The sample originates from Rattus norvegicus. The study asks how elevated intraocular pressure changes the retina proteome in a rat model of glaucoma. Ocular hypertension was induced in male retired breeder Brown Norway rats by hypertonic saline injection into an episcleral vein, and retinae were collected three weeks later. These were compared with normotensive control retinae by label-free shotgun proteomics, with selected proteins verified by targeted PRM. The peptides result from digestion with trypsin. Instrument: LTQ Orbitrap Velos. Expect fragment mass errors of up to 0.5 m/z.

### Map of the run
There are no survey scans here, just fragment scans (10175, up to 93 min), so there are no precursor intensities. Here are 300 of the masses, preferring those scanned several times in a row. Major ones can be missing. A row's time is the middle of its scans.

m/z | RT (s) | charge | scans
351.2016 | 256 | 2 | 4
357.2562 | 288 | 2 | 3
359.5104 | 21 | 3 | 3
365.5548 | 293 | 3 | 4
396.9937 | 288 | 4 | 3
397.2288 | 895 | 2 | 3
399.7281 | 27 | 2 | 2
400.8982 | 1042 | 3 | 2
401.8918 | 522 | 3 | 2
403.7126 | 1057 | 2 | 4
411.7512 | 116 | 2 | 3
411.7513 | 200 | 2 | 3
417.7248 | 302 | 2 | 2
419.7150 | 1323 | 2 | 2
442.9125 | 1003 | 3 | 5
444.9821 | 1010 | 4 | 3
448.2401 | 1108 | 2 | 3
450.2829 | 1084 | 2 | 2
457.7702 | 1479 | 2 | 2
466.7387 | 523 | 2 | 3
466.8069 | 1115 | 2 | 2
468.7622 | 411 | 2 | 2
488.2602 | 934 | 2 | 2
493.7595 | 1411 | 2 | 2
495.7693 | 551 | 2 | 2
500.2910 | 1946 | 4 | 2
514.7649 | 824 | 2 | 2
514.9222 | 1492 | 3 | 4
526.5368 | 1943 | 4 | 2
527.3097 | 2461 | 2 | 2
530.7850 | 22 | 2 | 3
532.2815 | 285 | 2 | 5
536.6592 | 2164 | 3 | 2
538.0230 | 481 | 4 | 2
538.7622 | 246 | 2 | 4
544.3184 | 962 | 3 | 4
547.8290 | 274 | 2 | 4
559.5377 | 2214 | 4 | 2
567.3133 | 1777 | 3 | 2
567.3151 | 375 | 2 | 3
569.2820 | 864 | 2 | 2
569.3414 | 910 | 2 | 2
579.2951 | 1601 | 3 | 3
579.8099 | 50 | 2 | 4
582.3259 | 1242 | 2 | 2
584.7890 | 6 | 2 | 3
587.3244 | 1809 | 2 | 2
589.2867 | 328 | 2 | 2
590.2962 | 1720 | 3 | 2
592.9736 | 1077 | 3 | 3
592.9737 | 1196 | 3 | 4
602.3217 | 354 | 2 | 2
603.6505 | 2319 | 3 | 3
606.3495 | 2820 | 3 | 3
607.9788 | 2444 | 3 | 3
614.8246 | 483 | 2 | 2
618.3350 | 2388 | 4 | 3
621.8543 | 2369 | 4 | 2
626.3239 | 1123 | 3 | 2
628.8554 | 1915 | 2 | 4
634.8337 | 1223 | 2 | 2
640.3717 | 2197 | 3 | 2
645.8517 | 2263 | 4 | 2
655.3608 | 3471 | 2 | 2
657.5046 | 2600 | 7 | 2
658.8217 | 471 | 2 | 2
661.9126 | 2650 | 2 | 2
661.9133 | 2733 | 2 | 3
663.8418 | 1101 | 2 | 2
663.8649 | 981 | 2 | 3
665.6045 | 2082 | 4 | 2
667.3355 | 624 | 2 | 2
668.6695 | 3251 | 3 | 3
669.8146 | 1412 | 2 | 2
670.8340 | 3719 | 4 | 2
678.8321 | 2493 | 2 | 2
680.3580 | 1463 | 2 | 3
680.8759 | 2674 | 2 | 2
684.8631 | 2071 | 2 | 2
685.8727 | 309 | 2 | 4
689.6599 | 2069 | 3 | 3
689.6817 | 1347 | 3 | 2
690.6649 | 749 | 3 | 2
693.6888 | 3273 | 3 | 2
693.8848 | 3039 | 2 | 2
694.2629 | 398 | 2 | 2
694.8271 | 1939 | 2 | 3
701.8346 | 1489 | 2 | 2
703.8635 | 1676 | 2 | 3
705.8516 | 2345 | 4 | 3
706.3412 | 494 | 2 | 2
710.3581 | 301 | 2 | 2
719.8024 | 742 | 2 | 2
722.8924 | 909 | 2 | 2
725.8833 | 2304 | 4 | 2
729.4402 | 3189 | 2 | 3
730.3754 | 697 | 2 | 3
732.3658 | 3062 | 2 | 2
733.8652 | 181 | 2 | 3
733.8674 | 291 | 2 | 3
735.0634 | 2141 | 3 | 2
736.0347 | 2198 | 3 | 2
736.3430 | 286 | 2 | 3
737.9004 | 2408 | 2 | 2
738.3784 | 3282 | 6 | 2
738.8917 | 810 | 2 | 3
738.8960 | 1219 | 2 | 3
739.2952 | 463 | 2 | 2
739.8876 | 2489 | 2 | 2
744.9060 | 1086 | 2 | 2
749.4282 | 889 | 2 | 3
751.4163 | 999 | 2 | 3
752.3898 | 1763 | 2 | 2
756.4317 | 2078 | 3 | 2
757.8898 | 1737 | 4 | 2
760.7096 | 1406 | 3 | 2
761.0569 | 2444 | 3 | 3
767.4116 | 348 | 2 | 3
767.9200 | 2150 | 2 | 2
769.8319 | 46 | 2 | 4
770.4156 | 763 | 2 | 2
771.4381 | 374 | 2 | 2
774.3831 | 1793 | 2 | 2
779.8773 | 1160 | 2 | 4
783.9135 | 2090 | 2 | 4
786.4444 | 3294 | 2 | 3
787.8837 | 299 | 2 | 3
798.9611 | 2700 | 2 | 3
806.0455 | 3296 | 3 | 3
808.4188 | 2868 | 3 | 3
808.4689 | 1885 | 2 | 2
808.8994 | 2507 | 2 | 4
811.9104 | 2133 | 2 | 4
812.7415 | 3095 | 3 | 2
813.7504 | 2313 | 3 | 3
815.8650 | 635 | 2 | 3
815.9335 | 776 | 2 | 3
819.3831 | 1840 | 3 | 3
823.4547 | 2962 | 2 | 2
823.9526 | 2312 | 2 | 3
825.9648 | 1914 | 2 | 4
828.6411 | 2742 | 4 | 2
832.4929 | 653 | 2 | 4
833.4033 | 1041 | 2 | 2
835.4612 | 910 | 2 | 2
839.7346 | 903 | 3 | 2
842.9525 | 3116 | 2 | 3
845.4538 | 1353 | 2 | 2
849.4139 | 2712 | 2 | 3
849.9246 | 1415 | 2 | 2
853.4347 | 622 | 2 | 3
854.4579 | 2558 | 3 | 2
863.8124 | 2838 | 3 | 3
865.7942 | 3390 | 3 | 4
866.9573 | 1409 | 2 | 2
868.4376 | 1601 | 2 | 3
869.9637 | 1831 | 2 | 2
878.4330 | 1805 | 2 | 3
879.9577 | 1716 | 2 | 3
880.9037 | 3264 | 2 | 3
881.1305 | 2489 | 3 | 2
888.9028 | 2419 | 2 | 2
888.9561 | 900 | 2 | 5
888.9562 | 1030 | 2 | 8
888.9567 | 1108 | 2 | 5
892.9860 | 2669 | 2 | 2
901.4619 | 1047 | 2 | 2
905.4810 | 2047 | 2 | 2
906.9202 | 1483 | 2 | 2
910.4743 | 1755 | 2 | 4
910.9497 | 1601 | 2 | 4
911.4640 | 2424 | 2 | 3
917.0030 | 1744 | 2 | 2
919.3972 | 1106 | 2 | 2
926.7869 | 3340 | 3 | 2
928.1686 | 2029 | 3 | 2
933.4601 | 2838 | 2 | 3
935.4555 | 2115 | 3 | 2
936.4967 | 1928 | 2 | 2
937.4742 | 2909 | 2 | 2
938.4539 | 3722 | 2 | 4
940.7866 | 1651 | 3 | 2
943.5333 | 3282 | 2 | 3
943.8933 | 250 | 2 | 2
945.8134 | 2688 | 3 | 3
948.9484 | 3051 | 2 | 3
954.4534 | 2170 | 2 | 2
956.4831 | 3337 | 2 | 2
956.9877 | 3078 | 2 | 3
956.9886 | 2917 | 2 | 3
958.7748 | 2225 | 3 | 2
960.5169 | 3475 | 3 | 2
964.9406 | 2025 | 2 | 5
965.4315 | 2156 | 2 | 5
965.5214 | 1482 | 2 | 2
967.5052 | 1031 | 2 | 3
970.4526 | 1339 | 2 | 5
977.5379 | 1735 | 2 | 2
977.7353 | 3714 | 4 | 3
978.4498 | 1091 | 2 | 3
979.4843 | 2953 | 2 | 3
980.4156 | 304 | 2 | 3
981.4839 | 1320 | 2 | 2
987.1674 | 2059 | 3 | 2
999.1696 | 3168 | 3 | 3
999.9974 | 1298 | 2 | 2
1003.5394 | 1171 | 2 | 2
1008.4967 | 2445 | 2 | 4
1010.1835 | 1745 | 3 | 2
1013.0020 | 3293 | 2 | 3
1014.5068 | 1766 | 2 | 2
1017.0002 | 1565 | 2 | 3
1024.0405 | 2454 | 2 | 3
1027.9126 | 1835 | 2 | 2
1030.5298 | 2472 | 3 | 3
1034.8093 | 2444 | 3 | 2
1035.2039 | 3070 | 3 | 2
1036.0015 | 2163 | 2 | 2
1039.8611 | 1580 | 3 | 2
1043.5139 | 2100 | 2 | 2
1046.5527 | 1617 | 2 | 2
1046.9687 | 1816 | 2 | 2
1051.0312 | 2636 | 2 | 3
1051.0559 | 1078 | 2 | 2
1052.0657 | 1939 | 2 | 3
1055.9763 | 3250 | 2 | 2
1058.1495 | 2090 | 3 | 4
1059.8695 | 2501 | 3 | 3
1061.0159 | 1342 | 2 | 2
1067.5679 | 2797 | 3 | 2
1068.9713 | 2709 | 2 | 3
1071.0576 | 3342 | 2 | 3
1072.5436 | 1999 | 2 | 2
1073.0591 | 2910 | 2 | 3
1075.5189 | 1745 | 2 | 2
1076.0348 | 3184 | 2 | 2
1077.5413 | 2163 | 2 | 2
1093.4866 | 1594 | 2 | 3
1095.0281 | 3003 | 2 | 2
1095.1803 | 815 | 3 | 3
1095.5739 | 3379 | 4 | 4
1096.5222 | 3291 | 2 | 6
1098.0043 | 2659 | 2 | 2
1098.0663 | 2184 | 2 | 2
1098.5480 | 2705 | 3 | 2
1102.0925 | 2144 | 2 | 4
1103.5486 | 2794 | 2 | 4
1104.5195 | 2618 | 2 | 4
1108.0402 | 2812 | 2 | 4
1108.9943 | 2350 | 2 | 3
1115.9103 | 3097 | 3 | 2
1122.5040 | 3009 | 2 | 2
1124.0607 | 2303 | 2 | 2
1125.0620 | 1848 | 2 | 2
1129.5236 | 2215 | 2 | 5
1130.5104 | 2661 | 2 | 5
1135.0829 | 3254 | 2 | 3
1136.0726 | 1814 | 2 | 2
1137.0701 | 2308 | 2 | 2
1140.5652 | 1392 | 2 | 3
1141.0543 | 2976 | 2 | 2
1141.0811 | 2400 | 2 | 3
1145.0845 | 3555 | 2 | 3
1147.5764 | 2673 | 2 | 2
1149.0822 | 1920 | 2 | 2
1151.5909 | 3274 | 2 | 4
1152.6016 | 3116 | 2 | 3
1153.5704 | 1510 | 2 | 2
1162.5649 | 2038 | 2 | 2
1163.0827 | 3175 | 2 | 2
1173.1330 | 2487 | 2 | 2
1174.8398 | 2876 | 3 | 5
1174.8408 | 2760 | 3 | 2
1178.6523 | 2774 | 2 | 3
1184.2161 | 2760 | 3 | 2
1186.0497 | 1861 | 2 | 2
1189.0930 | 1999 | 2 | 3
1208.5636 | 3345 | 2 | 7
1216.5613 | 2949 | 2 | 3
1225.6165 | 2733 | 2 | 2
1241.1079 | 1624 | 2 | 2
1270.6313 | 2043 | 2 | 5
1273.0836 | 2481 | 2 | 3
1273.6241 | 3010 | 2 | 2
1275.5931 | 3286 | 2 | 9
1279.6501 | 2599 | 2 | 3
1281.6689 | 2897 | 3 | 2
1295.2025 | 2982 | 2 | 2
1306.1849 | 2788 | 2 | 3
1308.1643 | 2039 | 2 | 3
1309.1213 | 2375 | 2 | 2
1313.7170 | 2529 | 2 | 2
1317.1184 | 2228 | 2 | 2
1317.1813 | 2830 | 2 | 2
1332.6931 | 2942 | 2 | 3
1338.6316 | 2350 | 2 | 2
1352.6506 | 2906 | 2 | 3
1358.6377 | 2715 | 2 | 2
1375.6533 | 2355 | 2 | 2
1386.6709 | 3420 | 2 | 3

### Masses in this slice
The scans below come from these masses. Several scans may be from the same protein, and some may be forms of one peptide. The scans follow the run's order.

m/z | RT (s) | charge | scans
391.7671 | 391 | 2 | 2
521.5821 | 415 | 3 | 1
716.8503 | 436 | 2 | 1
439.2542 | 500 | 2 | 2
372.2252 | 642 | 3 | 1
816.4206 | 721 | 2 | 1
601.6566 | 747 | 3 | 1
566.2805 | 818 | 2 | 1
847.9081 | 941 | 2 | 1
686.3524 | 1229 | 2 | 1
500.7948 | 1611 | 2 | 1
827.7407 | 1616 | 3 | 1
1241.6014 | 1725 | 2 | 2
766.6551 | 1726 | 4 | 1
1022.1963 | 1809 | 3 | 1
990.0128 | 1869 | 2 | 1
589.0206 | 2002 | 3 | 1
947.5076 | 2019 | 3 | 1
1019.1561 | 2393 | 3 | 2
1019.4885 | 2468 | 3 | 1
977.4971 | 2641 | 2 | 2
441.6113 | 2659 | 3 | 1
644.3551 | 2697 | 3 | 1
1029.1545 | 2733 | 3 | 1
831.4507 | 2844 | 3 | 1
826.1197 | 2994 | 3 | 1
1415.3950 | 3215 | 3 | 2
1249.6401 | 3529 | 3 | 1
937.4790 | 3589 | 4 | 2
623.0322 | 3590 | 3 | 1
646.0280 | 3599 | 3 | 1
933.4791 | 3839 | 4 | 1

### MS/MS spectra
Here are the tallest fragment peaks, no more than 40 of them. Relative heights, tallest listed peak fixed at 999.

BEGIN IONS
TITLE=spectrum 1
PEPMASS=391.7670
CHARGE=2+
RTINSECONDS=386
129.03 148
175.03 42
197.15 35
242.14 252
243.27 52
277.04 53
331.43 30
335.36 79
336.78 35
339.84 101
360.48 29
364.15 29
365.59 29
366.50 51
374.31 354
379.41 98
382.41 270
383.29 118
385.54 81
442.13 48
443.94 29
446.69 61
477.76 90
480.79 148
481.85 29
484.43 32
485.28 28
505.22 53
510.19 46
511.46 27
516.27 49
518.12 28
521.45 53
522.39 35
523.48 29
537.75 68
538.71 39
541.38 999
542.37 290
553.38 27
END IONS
Best candidate: KLGVPIR
ID confidence: 0.95
Alternatives: none close
Ions assigned:
- y1+, 175.03
- b2+, 242.14
- y3+, 385.54
- y4+, 484.43
- y5+, 541.38
- y5+ isotope, 542.37

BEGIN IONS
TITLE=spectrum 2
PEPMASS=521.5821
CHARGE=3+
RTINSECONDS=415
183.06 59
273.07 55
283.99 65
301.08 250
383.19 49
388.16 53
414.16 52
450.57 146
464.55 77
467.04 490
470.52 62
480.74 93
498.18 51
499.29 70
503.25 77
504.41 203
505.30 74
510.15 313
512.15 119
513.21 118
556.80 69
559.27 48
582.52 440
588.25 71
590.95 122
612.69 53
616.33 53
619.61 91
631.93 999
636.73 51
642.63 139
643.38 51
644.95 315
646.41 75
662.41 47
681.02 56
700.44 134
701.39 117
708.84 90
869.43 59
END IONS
Best candidate: YHVKC(+57.02)DNEEIQK
ID confidence: 0.99
Alternatives: none close
Ions assigned:
- a2+, 273.07
- b2+, 301.08
- y3+, 388.16
- b7-H2O++ or b7-NH3++, 450.57
- y4-H2O+, 499.29
- y9++, 582.52
- b9++, 588.25
- y10++, 631.93
- b10++, 644.95
- y5+, 646.41
- b11++, 708.84

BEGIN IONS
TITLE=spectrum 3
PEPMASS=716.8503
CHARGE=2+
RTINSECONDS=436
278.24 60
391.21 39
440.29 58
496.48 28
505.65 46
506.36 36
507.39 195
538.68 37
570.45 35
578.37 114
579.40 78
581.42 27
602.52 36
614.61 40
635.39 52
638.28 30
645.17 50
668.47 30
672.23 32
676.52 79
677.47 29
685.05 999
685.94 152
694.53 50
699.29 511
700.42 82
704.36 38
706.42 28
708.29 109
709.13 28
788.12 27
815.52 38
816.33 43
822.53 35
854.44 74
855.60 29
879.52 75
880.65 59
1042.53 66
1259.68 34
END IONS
Best candidate: YNLYGKDM(+15.99)KER
ID confidence: 0.99
Alternatives: none close
Ions assigned:
- b2+, 278.24
- b3+, 391.21
- y7++, 440.29
- y9++, 578.37
- y4+, 579.40
- y10++, 635.39
- y5-H2O+, 676.52
- y5+, 694.53
- y6+, 822.53
- b7+, 854.44
- b7+ isotope, 855.60
- y7+, 879.52
- y8+, 1042.53

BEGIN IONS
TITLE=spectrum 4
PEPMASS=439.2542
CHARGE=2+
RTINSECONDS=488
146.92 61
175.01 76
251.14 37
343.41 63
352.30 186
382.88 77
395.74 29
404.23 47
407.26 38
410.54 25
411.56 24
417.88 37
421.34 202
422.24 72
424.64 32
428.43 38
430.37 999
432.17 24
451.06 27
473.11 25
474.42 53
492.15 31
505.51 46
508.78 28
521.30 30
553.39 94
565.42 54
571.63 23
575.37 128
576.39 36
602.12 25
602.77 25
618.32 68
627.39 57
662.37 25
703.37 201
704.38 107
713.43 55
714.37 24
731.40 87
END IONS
Best candidate: SSQTTLLK
ID confidence: 0.99
Alternatives: none close
Ions assigned:
- b2+, 175.01
- y6++, 352.30
- b4+, 404.23
- precursor-H2O++, 430.37
- y4+, 474.42
- y5+, 575.37
- y5+ isotope, 576.39
- b6+, 618.32
- y6+, 703.37
- y6+ isotope, 704.38
- b7-H2O+, 713.43
- b7+, 731.40

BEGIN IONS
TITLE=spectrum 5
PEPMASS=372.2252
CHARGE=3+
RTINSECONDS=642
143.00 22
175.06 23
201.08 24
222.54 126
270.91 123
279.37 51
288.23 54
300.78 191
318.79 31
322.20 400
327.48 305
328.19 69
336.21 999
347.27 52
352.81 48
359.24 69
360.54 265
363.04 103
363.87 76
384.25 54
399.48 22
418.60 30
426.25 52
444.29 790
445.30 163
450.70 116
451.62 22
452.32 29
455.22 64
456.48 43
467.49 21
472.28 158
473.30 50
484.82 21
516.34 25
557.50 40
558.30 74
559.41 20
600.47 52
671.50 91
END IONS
Best candidate: TRVSNLPTVK
ID confidence: 0.98
Alternatives: none close
Ions assigned:
- b4++ or y4++, 222.54
- b5-H2O++ or y5-NH3++, 270.91
- y5++, 279.37
- b6-H2O++ or y6-H2O++, 327.48
- y6++ or b6++, 336.21
- y3+, 347.27
- y4+ or b4+, 444.29
- b9++, 484.82
- y5+, 557.50
- b5+, 558.30
- b5+ isotope, 559.41
- y6+ or b6+, 671.50

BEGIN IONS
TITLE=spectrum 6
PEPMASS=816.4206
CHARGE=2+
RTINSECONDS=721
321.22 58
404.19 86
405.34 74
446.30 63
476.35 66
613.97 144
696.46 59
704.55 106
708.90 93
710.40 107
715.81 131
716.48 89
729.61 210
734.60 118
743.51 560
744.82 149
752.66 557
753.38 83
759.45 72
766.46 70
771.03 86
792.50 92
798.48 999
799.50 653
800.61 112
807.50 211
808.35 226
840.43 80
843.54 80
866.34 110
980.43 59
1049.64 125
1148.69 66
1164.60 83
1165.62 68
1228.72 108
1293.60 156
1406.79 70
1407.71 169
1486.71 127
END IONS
Best candidate: KPLEDEKC(+57.02)VESAVK
ID confidence: 0.99
Alternatives: none close
Ions assigned:
- b3-H2O+, 321.22
- y4+, 404.19
- b13-H2O++, 734.60
- b13++ or y13-H2O++, 743.51
- y13++, 752.66
- y7+, 792.50
- precursor-H2O++, 807.50
- b7+, 840.43
- y9+, 1049.64
- y10+, 1164.60
- y10+ isotope, 1165.62
- b10+, 1228.72
- y11+, 1293.60
- y12+, 1406.79
- y13-NH3+, 1486.71

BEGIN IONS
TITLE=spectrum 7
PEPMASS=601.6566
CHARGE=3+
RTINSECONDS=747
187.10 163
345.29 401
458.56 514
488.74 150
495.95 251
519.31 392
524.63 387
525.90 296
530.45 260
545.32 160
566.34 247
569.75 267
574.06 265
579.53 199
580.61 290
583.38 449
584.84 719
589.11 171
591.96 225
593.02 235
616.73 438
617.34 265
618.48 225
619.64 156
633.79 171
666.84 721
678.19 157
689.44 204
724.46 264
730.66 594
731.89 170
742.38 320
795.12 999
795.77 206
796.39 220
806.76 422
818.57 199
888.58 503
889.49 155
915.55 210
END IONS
Best candidate: TLEKVTSEPEAVSEKR
ID confidence: 0.99
Alternatives: none close
Ions assigned:
- a2+, 187.10
- y6++, 345.29
- y8++, 458.56
- y4+, 519.31
- y14+++, 530.45
- y10++, 566.34
- y11++, 616.73
- y12++, 666.84
- y6+, 689.44
- y13++, 730.66
- y14++, 795.12
- y7+, 818.57
- b8+, 888.58
- b8+ isotope, 889.49
- y8+, 915.55

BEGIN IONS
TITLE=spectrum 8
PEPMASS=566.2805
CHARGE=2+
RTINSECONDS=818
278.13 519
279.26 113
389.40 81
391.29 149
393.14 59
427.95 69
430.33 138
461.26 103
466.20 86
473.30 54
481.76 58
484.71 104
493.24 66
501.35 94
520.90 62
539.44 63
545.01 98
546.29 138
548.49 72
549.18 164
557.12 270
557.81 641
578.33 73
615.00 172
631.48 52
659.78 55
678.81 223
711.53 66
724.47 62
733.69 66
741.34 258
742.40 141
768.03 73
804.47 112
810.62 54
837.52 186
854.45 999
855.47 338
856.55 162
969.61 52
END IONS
Relative to scan 3, the neutral mass is about 301.14 Da lighter. Recurring here: scan 3's b3+. Shifted by that mass: that scan's y5+ to 393.14 (y3+ here), y7+ to 578.33 (y5+ here), y8+ to 741.34 (y6+ here).
Best candidate: YNLYGKDMK
ID confidence: 0.99
Alternatives: none close
Ions assigned:
- y2+ or b2+, 278.13
- b3+, 391.29
- y3+, 393.14
- b8++, 493.24
- precursor-H2O++, 557.12
- y5+, 578.33
- y6-NH3+, 724.47
- y6+, 741.34
- y6+ isotope, 742.40
- y7-NH3+ or b7-NH3+, 837.52
- y7+, 854.45
- y7+ isotope, 855.47

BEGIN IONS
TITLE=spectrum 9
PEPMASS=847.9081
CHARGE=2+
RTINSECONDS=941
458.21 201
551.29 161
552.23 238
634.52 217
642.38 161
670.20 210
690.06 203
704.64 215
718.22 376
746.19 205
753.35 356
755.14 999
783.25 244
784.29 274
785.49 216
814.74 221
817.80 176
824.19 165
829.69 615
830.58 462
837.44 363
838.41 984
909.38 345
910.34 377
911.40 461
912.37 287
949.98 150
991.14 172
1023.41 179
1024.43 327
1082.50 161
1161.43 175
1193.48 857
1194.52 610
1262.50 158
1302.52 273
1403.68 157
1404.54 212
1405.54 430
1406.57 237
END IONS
Best candidate: ADTLTPEEC(+57.02)QQFKK
ID confidence: 0.65
Alternatives: none close
Ions assigned:
- y11++, 704.64
- y12++, 755.14
- y6+, 838.41
- y9+, 1193.48
- y9+ isotope, 1194.52
- b12-NH3+, 1403.68

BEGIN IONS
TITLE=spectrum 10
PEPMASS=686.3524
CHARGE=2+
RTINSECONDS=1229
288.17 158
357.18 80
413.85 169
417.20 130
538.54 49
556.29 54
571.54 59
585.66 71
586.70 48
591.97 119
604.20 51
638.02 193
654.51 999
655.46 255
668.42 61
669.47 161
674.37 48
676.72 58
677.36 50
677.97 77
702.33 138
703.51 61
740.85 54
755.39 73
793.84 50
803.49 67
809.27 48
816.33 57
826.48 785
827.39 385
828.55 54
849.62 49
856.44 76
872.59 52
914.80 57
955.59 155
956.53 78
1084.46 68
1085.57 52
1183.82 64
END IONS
Best candidate: (+42.01)-M(+15.99)NLEPPKSEIR
ID confidence: 0.99
Alternatives: none close
Ions assigned:
- y2+, 288.17
- y7++, 413.85
- b3+ or y3+, 417.20
- y10++, 591.97
- precursor-H2O++, 677.36
- y7+, 826.48
- y7+ isotope, 827.39
- y8+, 955.59
- y8+ isotope, 956.53
- b9+, 1084.46
- b9+ isotope, 1085.57

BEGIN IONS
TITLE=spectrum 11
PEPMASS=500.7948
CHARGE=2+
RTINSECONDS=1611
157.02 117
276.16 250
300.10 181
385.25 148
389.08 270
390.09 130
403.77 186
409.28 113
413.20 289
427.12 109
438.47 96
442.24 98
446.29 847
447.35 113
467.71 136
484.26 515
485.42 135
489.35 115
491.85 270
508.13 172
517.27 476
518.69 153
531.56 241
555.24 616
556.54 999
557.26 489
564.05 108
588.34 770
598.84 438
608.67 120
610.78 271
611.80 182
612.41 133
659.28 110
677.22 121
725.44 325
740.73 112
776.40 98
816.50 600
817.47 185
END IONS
Best candidate: ALDIAAGITR
ID confidence: 0.99
Alternatives: none close
Ions assigned:
- y1-H2O+ or a2+, 157.02
- y2+, 276.16
- b3+, 300.10
- a4+, 385.25
- b4+, 413.20
- y4+, 446.29
- y4+ isotope, 447.35
- b5+, 484.26
- b5+ isotope, 485.42
- precursor-H2O++, 491.85
- y5+, 517.27
- b6+, 555.24
- y6+, 588.34
- b7+, 612.41
- b8+, 725.44
- y8+, 816.50
- y8+ isotope, 817.47

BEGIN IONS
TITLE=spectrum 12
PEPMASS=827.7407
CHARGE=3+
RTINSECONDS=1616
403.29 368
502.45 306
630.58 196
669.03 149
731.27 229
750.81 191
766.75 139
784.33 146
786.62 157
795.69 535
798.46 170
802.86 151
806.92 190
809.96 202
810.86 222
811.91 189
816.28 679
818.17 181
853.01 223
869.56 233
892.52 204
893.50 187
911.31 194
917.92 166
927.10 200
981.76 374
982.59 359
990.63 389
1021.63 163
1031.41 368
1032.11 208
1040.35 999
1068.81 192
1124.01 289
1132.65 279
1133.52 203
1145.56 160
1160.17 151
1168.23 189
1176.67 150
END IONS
Best candidate: TSRPENAIIYSNNEDFQVGQAK
ID confidence: 0.99
Alternatives: none close
Ions assigned:
- y4+, 403.29
- y5+, 502.45
- y6+, 630.58
- y12++, 669.03
- b13++, 731.27
- y13++, 750.81
- b14-H2O++, 786.62
- b14++, 795.69
- y14++, 806.92
- b15++, 853.01
- b8+, 869.56
- y8+, 892.52
- b17-H2O++, 981.76
- b17++, 990.63
- y9+, 1021.63
- b18++, 1040.35
- b19++, 1068.81
- b20++, 1132.65
- b10+, 1145.56
- b21++, 1168.23

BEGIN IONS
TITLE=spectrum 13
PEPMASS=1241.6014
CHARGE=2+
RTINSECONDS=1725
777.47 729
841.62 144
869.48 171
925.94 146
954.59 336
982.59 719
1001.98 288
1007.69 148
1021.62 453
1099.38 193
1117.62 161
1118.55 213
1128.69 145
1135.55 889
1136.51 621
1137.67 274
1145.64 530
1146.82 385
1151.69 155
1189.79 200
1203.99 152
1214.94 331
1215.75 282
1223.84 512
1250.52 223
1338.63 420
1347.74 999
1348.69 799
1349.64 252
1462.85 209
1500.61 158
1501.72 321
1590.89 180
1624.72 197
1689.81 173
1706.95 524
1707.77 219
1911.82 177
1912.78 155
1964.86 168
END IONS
Against scan 12, this peptide measures about 0.99 Da heavier. The peaks in common include that scan's b8+, b10+ and y9+.
Best candidate: TSRPENAIIYSN(+0.98)NEDFQVGQAK
ID confidence: 0.85
Alternatives: none close
Ions assigned:
- y7+, 777.47
- a8+, 841.62
- b8+, 869.48
- a9+, 954.59
- b9+, 982.59
- y9+, 1021.62
- a10+ or y10-H2O+, 1117.62
- y10-NH3+, 1118.55
- b10-NH3+, 1128.69
- y10+, 1135.55
- y10+ isotope, 1136.51
- b10+, 1145.64
- b10+ isotope, 1146.82
- y11+, 1250.52
- b12+, 1347.74
- b12+ isotope, 1348.69
- y13+, 1500.61
- b14+, 1590.89
- y17+, 1911.82
- y17+ isotope, 1912.78

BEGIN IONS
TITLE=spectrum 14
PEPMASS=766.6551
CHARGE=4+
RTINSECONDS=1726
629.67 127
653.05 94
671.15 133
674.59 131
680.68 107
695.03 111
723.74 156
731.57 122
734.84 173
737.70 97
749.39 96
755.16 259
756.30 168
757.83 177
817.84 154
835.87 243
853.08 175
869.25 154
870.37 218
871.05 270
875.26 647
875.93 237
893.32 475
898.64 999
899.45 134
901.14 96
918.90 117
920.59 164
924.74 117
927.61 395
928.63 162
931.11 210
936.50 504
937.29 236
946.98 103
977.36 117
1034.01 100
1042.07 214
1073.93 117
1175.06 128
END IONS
Best candidate: SGLLAGDRLVEVNGENVEKETHQQVVSR
ID confidence: 0.90
Alternatives: none close
Ions assigned:
- y15++, 870.37
- y23+++, 875.26
- y24+++, 898.64
- y16++, 927.61
- y25+++ or y8-H2O+, 936.50
- y17++, 977.36

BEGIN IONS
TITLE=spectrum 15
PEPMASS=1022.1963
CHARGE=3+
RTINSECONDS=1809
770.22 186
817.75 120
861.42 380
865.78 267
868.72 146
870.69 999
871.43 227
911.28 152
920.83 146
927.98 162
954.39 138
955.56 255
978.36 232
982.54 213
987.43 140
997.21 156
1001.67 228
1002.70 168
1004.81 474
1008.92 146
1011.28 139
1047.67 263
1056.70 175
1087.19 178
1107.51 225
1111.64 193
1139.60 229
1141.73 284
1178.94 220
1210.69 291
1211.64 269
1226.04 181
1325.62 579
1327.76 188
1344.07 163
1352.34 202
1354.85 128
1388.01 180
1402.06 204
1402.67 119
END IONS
Best candidate: SGLLAGDRLVEVN(+0.98)GENVEKETHQQVVSR
ID confidence: 0.85
Alternatives: none close
Ions assigned:
- y15-H2O++, 861.42
- y15++, 870.69
- y8+, 954.39
- b10+, 982.54
- b11+, 1111.64
- b12+, 1210.69
- y10+, 1211.64
- y21++, 1226.04
- b13+, 1325.62
- b26++, 1402.67

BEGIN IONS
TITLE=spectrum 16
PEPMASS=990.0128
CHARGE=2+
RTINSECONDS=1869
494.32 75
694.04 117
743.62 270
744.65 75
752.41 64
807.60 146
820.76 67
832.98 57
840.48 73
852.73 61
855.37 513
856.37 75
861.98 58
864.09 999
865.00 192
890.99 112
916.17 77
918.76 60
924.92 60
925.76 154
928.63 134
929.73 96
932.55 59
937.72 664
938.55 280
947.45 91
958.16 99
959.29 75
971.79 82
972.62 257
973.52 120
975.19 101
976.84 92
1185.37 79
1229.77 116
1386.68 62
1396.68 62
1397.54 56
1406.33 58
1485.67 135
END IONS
Best candidate: KPLEDEKC(+57.02)VESAVKIFS
ID confidence: 0.99
Alternatives: none close
Ions assigned:
- y4+, 494.32
- b12++, 694.04
- b13++, 743.62
- b14++, 807.60
- y14++, 820.76
- b7+, 840.48
- b15++, 864.09
- b16++, 937.72
- b12+, 1386.68
- y12+, 1396.68
- y12+ isotope, 1397.54
- b13+, 1485.67

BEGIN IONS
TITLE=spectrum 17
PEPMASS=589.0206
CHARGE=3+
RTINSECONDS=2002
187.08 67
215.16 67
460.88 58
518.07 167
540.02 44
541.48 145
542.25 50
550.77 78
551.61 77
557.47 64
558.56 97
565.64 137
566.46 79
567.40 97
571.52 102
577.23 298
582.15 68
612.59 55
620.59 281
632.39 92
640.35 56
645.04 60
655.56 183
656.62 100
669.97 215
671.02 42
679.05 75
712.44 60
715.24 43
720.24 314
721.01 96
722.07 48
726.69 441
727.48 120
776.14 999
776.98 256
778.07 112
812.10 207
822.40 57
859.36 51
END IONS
Best candidate: TLVLVPLLANN(+0.98)RERR
ID confidence: 0.30
Alternatives: TLVLVPLLAN(+0.98)NRERR [0.25]; TLVLVPLLANNR(+0.98)ERR [0.15]; TLVLVPLLANNRER(+0.98)R [0.10]
Ions assigned, taking the likeliest candidate:
- a2+, 187.08
- b2+, 215.16
- b9++, 460.88
- b10++, 518.07
- y10++, 620.59
- y11++, 669.97
- y12++, 726.69
- y13++, 776.14

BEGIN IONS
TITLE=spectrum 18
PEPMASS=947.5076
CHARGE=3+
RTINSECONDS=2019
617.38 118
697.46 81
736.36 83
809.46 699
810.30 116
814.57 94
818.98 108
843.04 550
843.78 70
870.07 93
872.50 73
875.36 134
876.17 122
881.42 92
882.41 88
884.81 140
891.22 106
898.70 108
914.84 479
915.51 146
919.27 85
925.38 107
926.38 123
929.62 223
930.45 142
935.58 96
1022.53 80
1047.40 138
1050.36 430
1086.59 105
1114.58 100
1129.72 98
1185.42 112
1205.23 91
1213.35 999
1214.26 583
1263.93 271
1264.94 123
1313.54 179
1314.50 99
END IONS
Best candidate: TLVTPASASESPAALEPDPKSSQTTLLK at M+1
ID confidence: 0.75
Alternatives: none close
Ions assigned:
- y24+++, 809.46
- y15++, 814.57
- y25+++, 843.04
- y17++, 898.70
- y20++, 1050.36
- y24++, 1213.35
- y25++, 1263.93
- y26++, 1313.54

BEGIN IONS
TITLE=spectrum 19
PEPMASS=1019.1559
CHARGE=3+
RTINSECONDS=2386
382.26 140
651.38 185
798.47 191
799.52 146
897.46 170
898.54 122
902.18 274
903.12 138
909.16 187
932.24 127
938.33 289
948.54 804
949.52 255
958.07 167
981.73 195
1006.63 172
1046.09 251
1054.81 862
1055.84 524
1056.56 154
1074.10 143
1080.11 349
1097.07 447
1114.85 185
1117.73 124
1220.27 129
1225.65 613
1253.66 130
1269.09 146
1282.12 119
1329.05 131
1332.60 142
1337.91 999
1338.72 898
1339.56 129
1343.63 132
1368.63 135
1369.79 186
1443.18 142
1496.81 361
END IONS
Best candidate: LMHPQPEDPAKESVQDENLVFEEFAR
ID confidence: 0.90
Alternatives: none close
Ions assigned:
- b3+, 382.26
- y5+, 651.38
- y6+, 798.47
- y7+, 897.46
- y7+ isotope, 898.54
- b16++, 902.18
- b8+, 948.54
- b8+ isotope, 949.52
- y25+++, 981.73
- y18++, 1054.81
- b19++, 1080.11
- y10+, 1253.66
- b23++, 1332.60
- y23++, 1337.91
- y11+, 1368.63
- y12+, 1496.81

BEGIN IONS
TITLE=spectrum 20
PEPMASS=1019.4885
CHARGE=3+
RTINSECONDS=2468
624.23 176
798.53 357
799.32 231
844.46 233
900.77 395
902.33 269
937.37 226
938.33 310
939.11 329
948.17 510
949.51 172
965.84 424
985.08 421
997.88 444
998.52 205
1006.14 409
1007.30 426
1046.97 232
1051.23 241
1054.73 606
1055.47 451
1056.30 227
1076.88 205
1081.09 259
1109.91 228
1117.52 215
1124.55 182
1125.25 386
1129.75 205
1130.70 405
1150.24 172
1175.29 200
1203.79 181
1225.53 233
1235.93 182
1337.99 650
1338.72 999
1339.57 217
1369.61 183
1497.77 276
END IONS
Best candidate: LMHPQPEDPAKESVQDEN(+0.98)LVFEEFAR
ID confidence: 0.40
Alternatives: LMHPQPEDPAKESVQDENLVFEEFAR at M+1 [0.20]; LMHPQPEDPAKESVQ(+0.98)DENLVFEEFAR [0.10]
Ions assigned, taking the likeliest candidate:
- y6+ or y13++, 798.53
- b15++, 844.46
- b16++, 902.33
- y24+++, 938.33
- b8+, 948.17
- y17++, 1006.14
- y18++, 1054.73
- y9+, 1125.25
- b21++, 1203.79
- y21++, 1225.53
- y23++, 1337.99
- y11+, 1369.61
- y12+, 1497.77

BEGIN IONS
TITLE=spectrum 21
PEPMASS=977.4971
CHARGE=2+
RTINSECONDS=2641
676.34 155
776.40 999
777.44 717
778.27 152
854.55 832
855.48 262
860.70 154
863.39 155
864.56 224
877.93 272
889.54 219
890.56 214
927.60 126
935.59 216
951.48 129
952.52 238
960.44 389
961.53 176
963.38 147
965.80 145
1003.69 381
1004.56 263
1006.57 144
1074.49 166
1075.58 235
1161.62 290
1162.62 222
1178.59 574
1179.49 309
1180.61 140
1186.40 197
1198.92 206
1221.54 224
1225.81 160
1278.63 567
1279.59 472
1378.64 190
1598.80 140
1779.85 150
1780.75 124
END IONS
Best candidate: NLEGYVGFANLPNQVYR
ID confidence: 0.90
Alternatives: none close
Ions assigned:
- b6+, 676.34
- y6+, 776.40
- b8-NH3+, 863.39
- y7+, 889.54
- b9+, 951.48
- y8+, 1003.69
- y8+ isotope, 1004.56
- y9+, 1074.49
- b11-NH3+, 1161.62
- b11-NH3+ isotope, 1162.62
- b11+, 1178.59
- b11+ isotope, 1179.49
- y10+, 1221.54
- y11+, 1278.63
- y11+ isotope, 1279.59
- b15-H2O+, 1598.80
- b16+, 1779.85
- b16+ isotope, 1780.75

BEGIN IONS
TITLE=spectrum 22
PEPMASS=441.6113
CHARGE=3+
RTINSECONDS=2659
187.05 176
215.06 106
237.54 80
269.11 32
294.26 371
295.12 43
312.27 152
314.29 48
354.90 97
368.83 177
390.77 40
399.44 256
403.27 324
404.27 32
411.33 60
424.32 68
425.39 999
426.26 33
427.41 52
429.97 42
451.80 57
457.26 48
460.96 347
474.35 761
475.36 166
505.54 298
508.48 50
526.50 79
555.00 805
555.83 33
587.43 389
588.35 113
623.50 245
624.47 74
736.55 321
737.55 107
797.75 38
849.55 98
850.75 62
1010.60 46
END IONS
Best candidate: TLVLVPLLANNR
ID confidence: 0.99
Alternatives: none close
Ions assigned:
- b2+, 215.06
- y5++, 294.26
- b6++, 312.27
- b3+, 314.29
- b7++, 368.83
- y7++, 399.44
- y3+, 403.27
- y3+ isotope, 404.27
- b8++, 425.39
- b4+, 427.41
- b9-H2O++, 451.80
- y4-NH3+, 457.26
- b9++, 460.96
- y4+, 474.35
- y4+ isotope, 475.36
- y9++, 505.54
- b5-H2O+, 508.48
- b5+, 526.50
- y10++, 555.00
- y5+, 587.43
- y5+ isotope, 588.35
- b6+, 623.50
- b6+ isotope, 624.47
- b7+, 736.55
- b7+ isotope, 737.55
- b8+, 849.55

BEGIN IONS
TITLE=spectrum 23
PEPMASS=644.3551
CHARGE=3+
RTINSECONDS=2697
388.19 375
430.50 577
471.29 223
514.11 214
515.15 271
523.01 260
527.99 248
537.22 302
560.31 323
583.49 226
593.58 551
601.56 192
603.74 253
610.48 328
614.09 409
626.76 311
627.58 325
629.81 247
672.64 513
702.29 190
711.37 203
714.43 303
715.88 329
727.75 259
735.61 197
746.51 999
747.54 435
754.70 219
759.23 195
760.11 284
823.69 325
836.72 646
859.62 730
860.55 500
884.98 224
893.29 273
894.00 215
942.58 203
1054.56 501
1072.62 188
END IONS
Best candidate: EGIDRTVMGILVSYHIK
ID confidence: 0.99
Alternatives: none close
Ions assigned:
- y7++, 430.50
- b9-H2O++, 471.29
- b10-H2O++, 527.99
- b10++, 537.22
- y4+, 560.31
- b11++, 593.58
- y16+++, 601.56
- y6+, 746.51
- y6+ isotope, 747.54
- y13++ or b14-H2O++, 759.23
- b15++, 836.72
- y7+, 859.62
- y7+ isotope, 860.55
- b16++, 893.29
- b10+, 1072.62

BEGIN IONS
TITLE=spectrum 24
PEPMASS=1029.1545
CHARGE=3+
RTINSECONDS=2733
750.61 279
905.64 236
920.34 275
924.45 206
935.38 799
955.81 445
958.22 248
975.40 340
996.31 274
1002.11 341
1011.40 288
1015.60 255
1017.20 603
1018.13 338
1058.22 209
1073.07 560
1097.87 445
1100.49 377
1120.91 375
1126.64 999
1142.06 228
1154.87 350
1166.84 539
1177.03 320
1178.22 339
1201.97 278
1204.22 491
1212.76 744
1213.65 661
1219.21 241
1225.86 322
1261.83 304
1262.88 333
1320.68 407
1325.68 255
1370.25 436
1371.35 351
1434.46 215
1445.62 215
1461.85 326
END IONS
Best candidate: QAFTDVATGSLGQGLGAAC(+57.02)GMAYTGKYFDK
ID confidence: 0.60
Alternatives: none close
Ions assigned:
- y17++, 905.64
- y21++, 1097.87
- y22++, 1126.64
- y23++, 1177.03
- y24++, 1212.76
- y27++, 1370.25

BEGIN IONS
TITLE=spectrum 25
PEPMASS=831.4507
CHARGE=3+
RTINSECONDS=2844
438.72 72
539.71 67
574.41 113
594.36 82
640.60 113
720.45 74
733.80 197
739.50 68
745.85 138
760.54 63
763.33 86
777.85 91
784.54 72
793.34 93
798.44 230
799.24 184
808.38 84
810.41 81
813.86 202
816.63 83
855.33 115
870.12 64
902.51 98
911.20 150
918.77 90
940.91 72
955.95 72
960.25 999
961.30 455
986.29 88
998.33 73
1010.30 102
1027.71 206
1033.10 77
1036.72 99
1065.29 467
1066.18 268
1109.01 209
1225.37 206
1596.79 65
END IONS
Best candidate: M(+15.99)ESPIPILPLPTPDSETEKLIR
ID confidence: 0.90
Alternatives: none close
Ions assigned:
- b5+, 574.41
- y17+++ or y5-H2O+, 640.60
- y20+++, 739.50
- b7+, 784.54
- y14++, 798.44
- y15++, 855.33
- y16-H2O++, 902.51
- y17++, 960.25
- y19++, 1065.29
- y20++, 1109.01

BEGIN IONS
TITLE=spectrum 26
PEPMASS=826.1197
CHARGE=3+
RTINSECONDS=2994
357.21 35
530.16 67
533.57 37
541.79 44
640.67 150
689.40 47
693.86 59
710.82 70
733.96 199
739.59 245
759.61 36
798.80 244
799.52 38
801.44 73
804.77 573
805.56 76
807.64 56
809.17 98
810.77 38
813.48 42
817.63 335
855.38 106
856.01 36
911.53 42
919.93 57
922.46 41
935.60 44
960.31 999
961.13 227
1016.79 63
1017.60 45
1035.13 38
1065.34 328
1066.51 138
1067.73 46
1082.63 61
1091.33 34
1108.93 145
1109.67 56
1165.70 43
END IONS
Compared with scan 25, the neutral mass is about 15.99 Da lighter. Shared peaks include scan 25's y14++, y15++, y17++, y19++, y20++ and y20+++.
Best candidate: MESPIPILPLPTPDSETEKLIR
ID confidence: 0.90
Alternatives: none close
Ions assigned:
- y17+++, 640.67
- y20+++, 739.59
- y6+, 759.61
- y14++, 798.80
- y15++, 855.38
- y16++, 911.53
- y17++, 960.31
- y18++, 1016.79
- y19++, 1065.34
- y20++, 1108.93

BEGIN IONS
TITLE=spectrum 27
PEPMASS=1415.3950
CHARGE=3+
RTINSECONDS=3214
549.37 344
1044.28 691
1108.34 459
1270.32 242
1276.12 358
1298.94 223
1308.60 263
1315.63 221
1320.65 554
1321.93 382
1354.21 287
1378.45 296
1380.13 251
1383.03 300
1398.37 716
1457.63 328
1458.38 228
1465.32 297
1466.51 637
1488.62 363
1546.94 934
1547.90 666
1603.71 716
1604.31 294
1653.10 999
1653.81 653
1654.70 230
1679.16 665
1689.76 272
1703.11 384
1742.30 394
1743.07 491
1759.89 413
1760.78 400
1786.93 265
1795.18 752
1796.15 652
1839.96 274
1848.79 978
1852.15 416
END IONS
Best candidate: VSVEQIANVVLYSSDYYVKPVASEETQEKVQPN(+0.98)STLTK
ID confidence: 0.65
Alternatives: VSVEQIANVVLYSSDYYVKPVASEETQ(+0.98)EKVQPNSTLTK [0.10]; VSVEQIANVVLYSSDYYVKPVASEETQEKVQ(+0.98)PNSTLTK [0.10]
Ions assigned, taking the likeliest candidate:
- y5+, 549.37
- y19++, 1044.28
- y20++, 1108.34
- b12+, 1315.63
- y23++ or y35+++, 1320.65
- y24++, 1378.45
- y26++, 1465.32
- y27++, 1546.94
- y14+, 1603.71
- y29++, 1653.10
- b31++, 1742.30
- y32++, 1795.18
- b33++, 1848.79

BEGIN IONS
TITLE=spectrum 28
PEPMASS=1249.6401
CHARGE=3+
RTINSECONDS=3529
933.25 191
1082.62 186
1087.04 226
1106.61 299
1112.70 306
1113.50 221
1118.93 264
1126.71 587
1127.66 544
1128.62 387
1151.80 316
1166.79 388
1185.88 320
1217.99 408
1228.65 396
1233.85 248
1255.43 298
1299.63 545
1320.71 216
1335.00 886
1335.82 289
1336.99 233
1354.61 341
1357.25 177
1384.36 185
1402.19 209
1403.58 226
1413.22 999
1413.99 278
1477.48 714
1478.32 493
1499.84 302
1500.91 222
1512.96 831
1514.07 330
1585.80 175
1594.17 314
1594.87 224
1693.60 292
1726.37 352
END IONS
Best candidate: ALIDM(+15.99)YAEGVADLDEIVLHYPYIPPGEKEASLAK
ID confidence: 0.90
Alternatives: none close
Ions assigned:
- b29+++, 1087.04
- y11+, 1126.71
- y23++, 1299.63
- y24++, 1335.00
- y25++, 1384.36
- y26++, 1413.22
- y27++, 1477.48
- y14+, 1499.84
- y14+ isotope, 1500.91
- y28++, 1512.96
- y29-NH3++ or y29-H2O++, 1585.80
- y29++, 1594.17

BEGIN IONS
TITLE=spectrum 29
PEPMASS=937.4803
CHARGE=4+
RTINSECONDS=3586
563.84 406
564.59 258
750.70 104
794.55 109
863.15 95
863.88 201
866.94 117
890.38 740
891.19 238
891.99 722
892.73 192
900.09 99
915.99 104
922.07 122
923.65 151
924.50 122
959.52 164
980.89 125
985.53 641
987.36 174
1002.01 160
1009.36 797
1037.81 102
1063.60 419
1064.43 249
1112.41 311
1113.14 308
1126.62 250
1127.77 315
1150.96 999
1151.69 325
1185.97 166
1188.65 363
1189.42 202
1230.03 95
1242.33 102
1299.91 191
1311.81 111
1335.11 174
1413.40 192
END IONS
Best candidate: ALIDM(+15.99)YAEGVADLDEIVLHYPYIPPGEKEASLAK
ID confidence: 0.90
Alternatives: none close
Ions assigned:
- y11++, 563.84
- y14++, 750.70
- b7+, 794.55
- y24+++, 890.38
- b8+ or y25+++, 923.65
- y27+++, 985.53
- y30+++, 1112.41
- y11+, 1126.62
- y20++, 1127.77
- y31+++, 1150.96
- y32+++, 1188.65
- y24++, 1335.11

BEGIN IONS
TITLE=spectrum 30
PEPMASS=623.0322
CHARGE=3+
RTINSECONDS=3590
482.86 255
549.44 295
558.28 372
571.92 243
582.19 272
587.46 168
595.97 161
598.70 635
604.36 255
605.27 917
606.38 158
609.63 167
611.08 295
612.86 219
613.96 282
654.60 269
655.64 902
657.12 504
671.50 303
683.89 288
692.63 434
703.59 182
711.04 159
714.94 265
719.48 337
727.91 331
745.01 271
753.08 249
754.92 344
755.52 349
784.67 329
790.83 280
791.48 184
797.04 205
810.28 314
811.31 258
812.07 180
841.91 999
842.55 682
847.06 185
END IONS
Best candidate: ALDIAAGITRDVLQALAR
ID confidence: 0.99
Alternatives: none close
Ions assigned:
- b11++, 549.44
- y5+, 558.28
- y10++, 571.92
- b12++, 598.70
- b13++, 655.64
- y12++, 657.12
- y6+, 671.50
- y13++, 692.63
- b14++, 719.48
- y14++, 727.91
- b15++, 754.92
- y15++, 784.67
- y16++, 841.91
- b17++, 847.06

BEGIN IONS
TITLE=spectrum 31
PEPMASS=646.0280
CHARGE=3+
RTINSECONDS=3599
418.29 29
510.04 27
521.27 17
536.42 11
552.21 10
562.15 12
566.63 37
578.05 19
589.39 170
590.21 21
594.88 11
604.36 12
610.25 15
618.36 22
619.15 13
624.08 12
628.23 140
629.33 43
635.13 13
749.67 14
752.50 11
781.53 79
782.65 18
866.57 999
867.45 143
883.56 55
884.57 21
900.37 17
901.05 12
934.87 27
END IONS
Best candidate: ETIGDLTILNAQLRHGGK
ID confidence: 0.60
Alternatives: none close
Ions assigned:
- y8+, 866.57
- y8+ isotope, 867.45

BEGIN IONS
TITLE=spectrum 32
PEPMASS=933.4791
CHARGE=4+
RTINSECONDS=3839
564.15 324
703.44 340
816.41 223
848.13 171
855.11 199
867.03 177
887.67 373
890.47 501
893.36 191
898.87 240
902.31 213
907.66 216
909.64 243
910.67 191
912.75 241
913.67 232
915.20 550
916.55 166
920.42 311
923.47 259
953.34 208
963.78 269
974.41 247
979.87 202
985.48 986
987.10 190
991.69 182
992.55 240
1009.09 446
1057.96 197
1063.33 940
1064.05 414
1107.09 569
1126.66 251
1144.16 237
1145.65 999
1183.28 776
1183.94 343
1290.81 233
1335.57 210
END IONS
Compared with scan 29, this peptide measures about 16.00 Da lighter. Recurring here: that scan's y11+, y11++, y24+++ and y27+++. Shifted by that mass, divided by the ion's charge: that scan's y30+++ to 1107.09, y31+++ to 1145.65, y32+++ to 1183.28.
Best candidate: ALIDMYAEGVADLDEIVLHYPYIPPGEKEASLAK
ID confidence: 0.85
Alternatives: none close
Ions assigned:
- y11++, 564.15
- y24+++, 890.47
- y25+++, 923.47
- y27+++, 985.48
- y28+++, 1009.09
- y30+++, 1107.09
- y11+, 1126.66
- y31+++, 1145.65
- y32+++, 1183.28

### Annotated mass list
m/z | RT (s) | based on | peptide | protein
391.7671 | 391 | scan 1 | KLGVPIR | Nherf1
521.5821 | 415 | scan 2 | YHVKC(+57.02)DNEEIQK | Pde6a
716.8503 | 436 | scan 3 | YNLYGKDM(+15.99)KER | Gsta3 (or a close relative)
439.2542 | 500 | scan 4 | SSQTTLLK | Reep6
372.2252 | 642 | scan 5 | TRVSNLPTVK | Gsta3 (or a close relative)
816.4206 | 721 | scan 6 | KPLEDEKC(+57.02)VESAVK | Gsta3
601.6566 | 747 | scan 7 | TLEKVTSEPEAVSEKR | Map2
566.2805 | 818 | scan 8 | YNLYGKDMK | Gsta3 (or a close relative)
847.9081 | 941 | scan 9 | ADTLTPEEC(+57.02)QQFKK (uncertain) | Septin7, if the peptide is right
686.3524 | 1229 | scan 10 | (+42.01)-M(+15.99)NLEPPKSEIR | Pde6g
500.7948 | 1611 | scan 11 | ALDIAAGITR | Reep6
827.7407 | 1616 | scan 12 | TSRPENAIIYSNNEDFQVGQAK | Tkt
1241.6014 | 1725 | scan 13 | TSRPENAIIYSN(+0.98)NEDFQVGQAK | Tkt
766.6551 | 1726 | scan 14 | SGLLAGDRLVEVNGENVEKETHQQVVSR | Nherf1
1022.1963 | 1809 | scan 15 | SGLLAGDRLVEVN(+0.98)GENVEKETHQQVVSR | Nherf1
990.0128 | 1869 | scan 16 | KPLEDEKC(+57.02)VESAVKIFS | Gsta3
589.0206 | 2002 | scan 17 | TLVLVPLLANN(+0.98)RERR (only a guess) | Sag, if the peptide is right
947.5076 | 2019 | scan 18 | TLVTPASASESPAALEPDPKSSQTTLLK at M+1 (uncertain) | Reep6, if the peptide is right
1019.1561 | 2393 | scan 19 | LMHPQPEDPAKESVQDENLVFEEFAR | Sag
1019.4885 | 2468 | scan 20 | LMHPQPEDPAKESVQDEN(+0.98)LVFEEFAR (only a guess) | Sag, if the peptide is right
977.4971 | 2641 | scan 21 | NLEGYVGFANLPNQVYR | Septin7
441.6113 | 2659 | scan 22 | TLVLVPLLANNR | Sag
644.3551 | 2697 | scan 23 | EGIDRTVMGILVSYHIK | Sag
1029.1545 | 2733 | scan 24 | QAFTDVATGSLGQGLGAAC(+57.02)GMAYTGKYFDK (uncertain) | Tkt, if the peptide is right
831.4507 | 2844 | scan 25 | M(+15.99)ESPIPILPLPTPDSETEKLIR | Septin5
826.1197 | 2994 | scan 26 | MESPIPILPLPTPDSETEKLIR | Septin5
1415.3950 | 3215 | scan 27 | VSVEQIANVVLYSSDYYVKPVASEETQEKVQPN(+0.98)STLTK (uncertain) | Sag, if the peptide is right
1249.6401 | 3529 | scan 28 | ALIDM(+15.99)YAEGVADLDEIVLHYPYIPPGEKEASLAK | Gsta3
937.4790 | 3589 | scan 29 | ALIDM(+15.99)YAEGVADLDEIVLHYPYIPPGEKEASLAK | Gsta3
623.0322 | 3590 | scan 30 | ALDIAAGITRDVLQALAR | Reep6
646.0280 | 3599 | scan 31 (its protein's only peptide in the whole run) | ETIGDLTILNAQLRHGGK (uncertain) | Cntn2, if the peptide is right (rests on one peptide)
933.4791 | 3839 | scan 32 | ALIDMYAEGVADLDEIVLHYPYIPPGEKEASLAK | Gsta3

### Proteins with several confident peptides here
- Scans 1, 14 and 15: 2 peptides of Na(+)/H(+) exchange regulatory cofactor NHE-RF1 (Nherf1, Q9JJ19). These scans cover residues 51-78 and 101-107 of its 356 residues.
- Scans 3, 5, 6, 8, 16, 28, 29 and 32: 6 peptides of Glutathione S-transferase alpha-3 (Gsta3, P04904). These scans cover residues 79-123, 186-195 and 205-221 of its 221 residues. 3 of the peptides could also come from a close relative.
- Scans 4, 11 and 30: 3 peptides of Receptor expression-enhancing protein 6 (Reep6, Q5XI60). These scans cover residues 162-179 and 202-209 of its 211 residues. Scan 18 may belong here too.
- Scans 19, 22 and 23: 3 peptides of S-arrestin (Sag, P15887). These scans cover residues 278-289, 315-331 and 356-381 of its 403 residues. Scans 17, 20 and 27 may belong here too.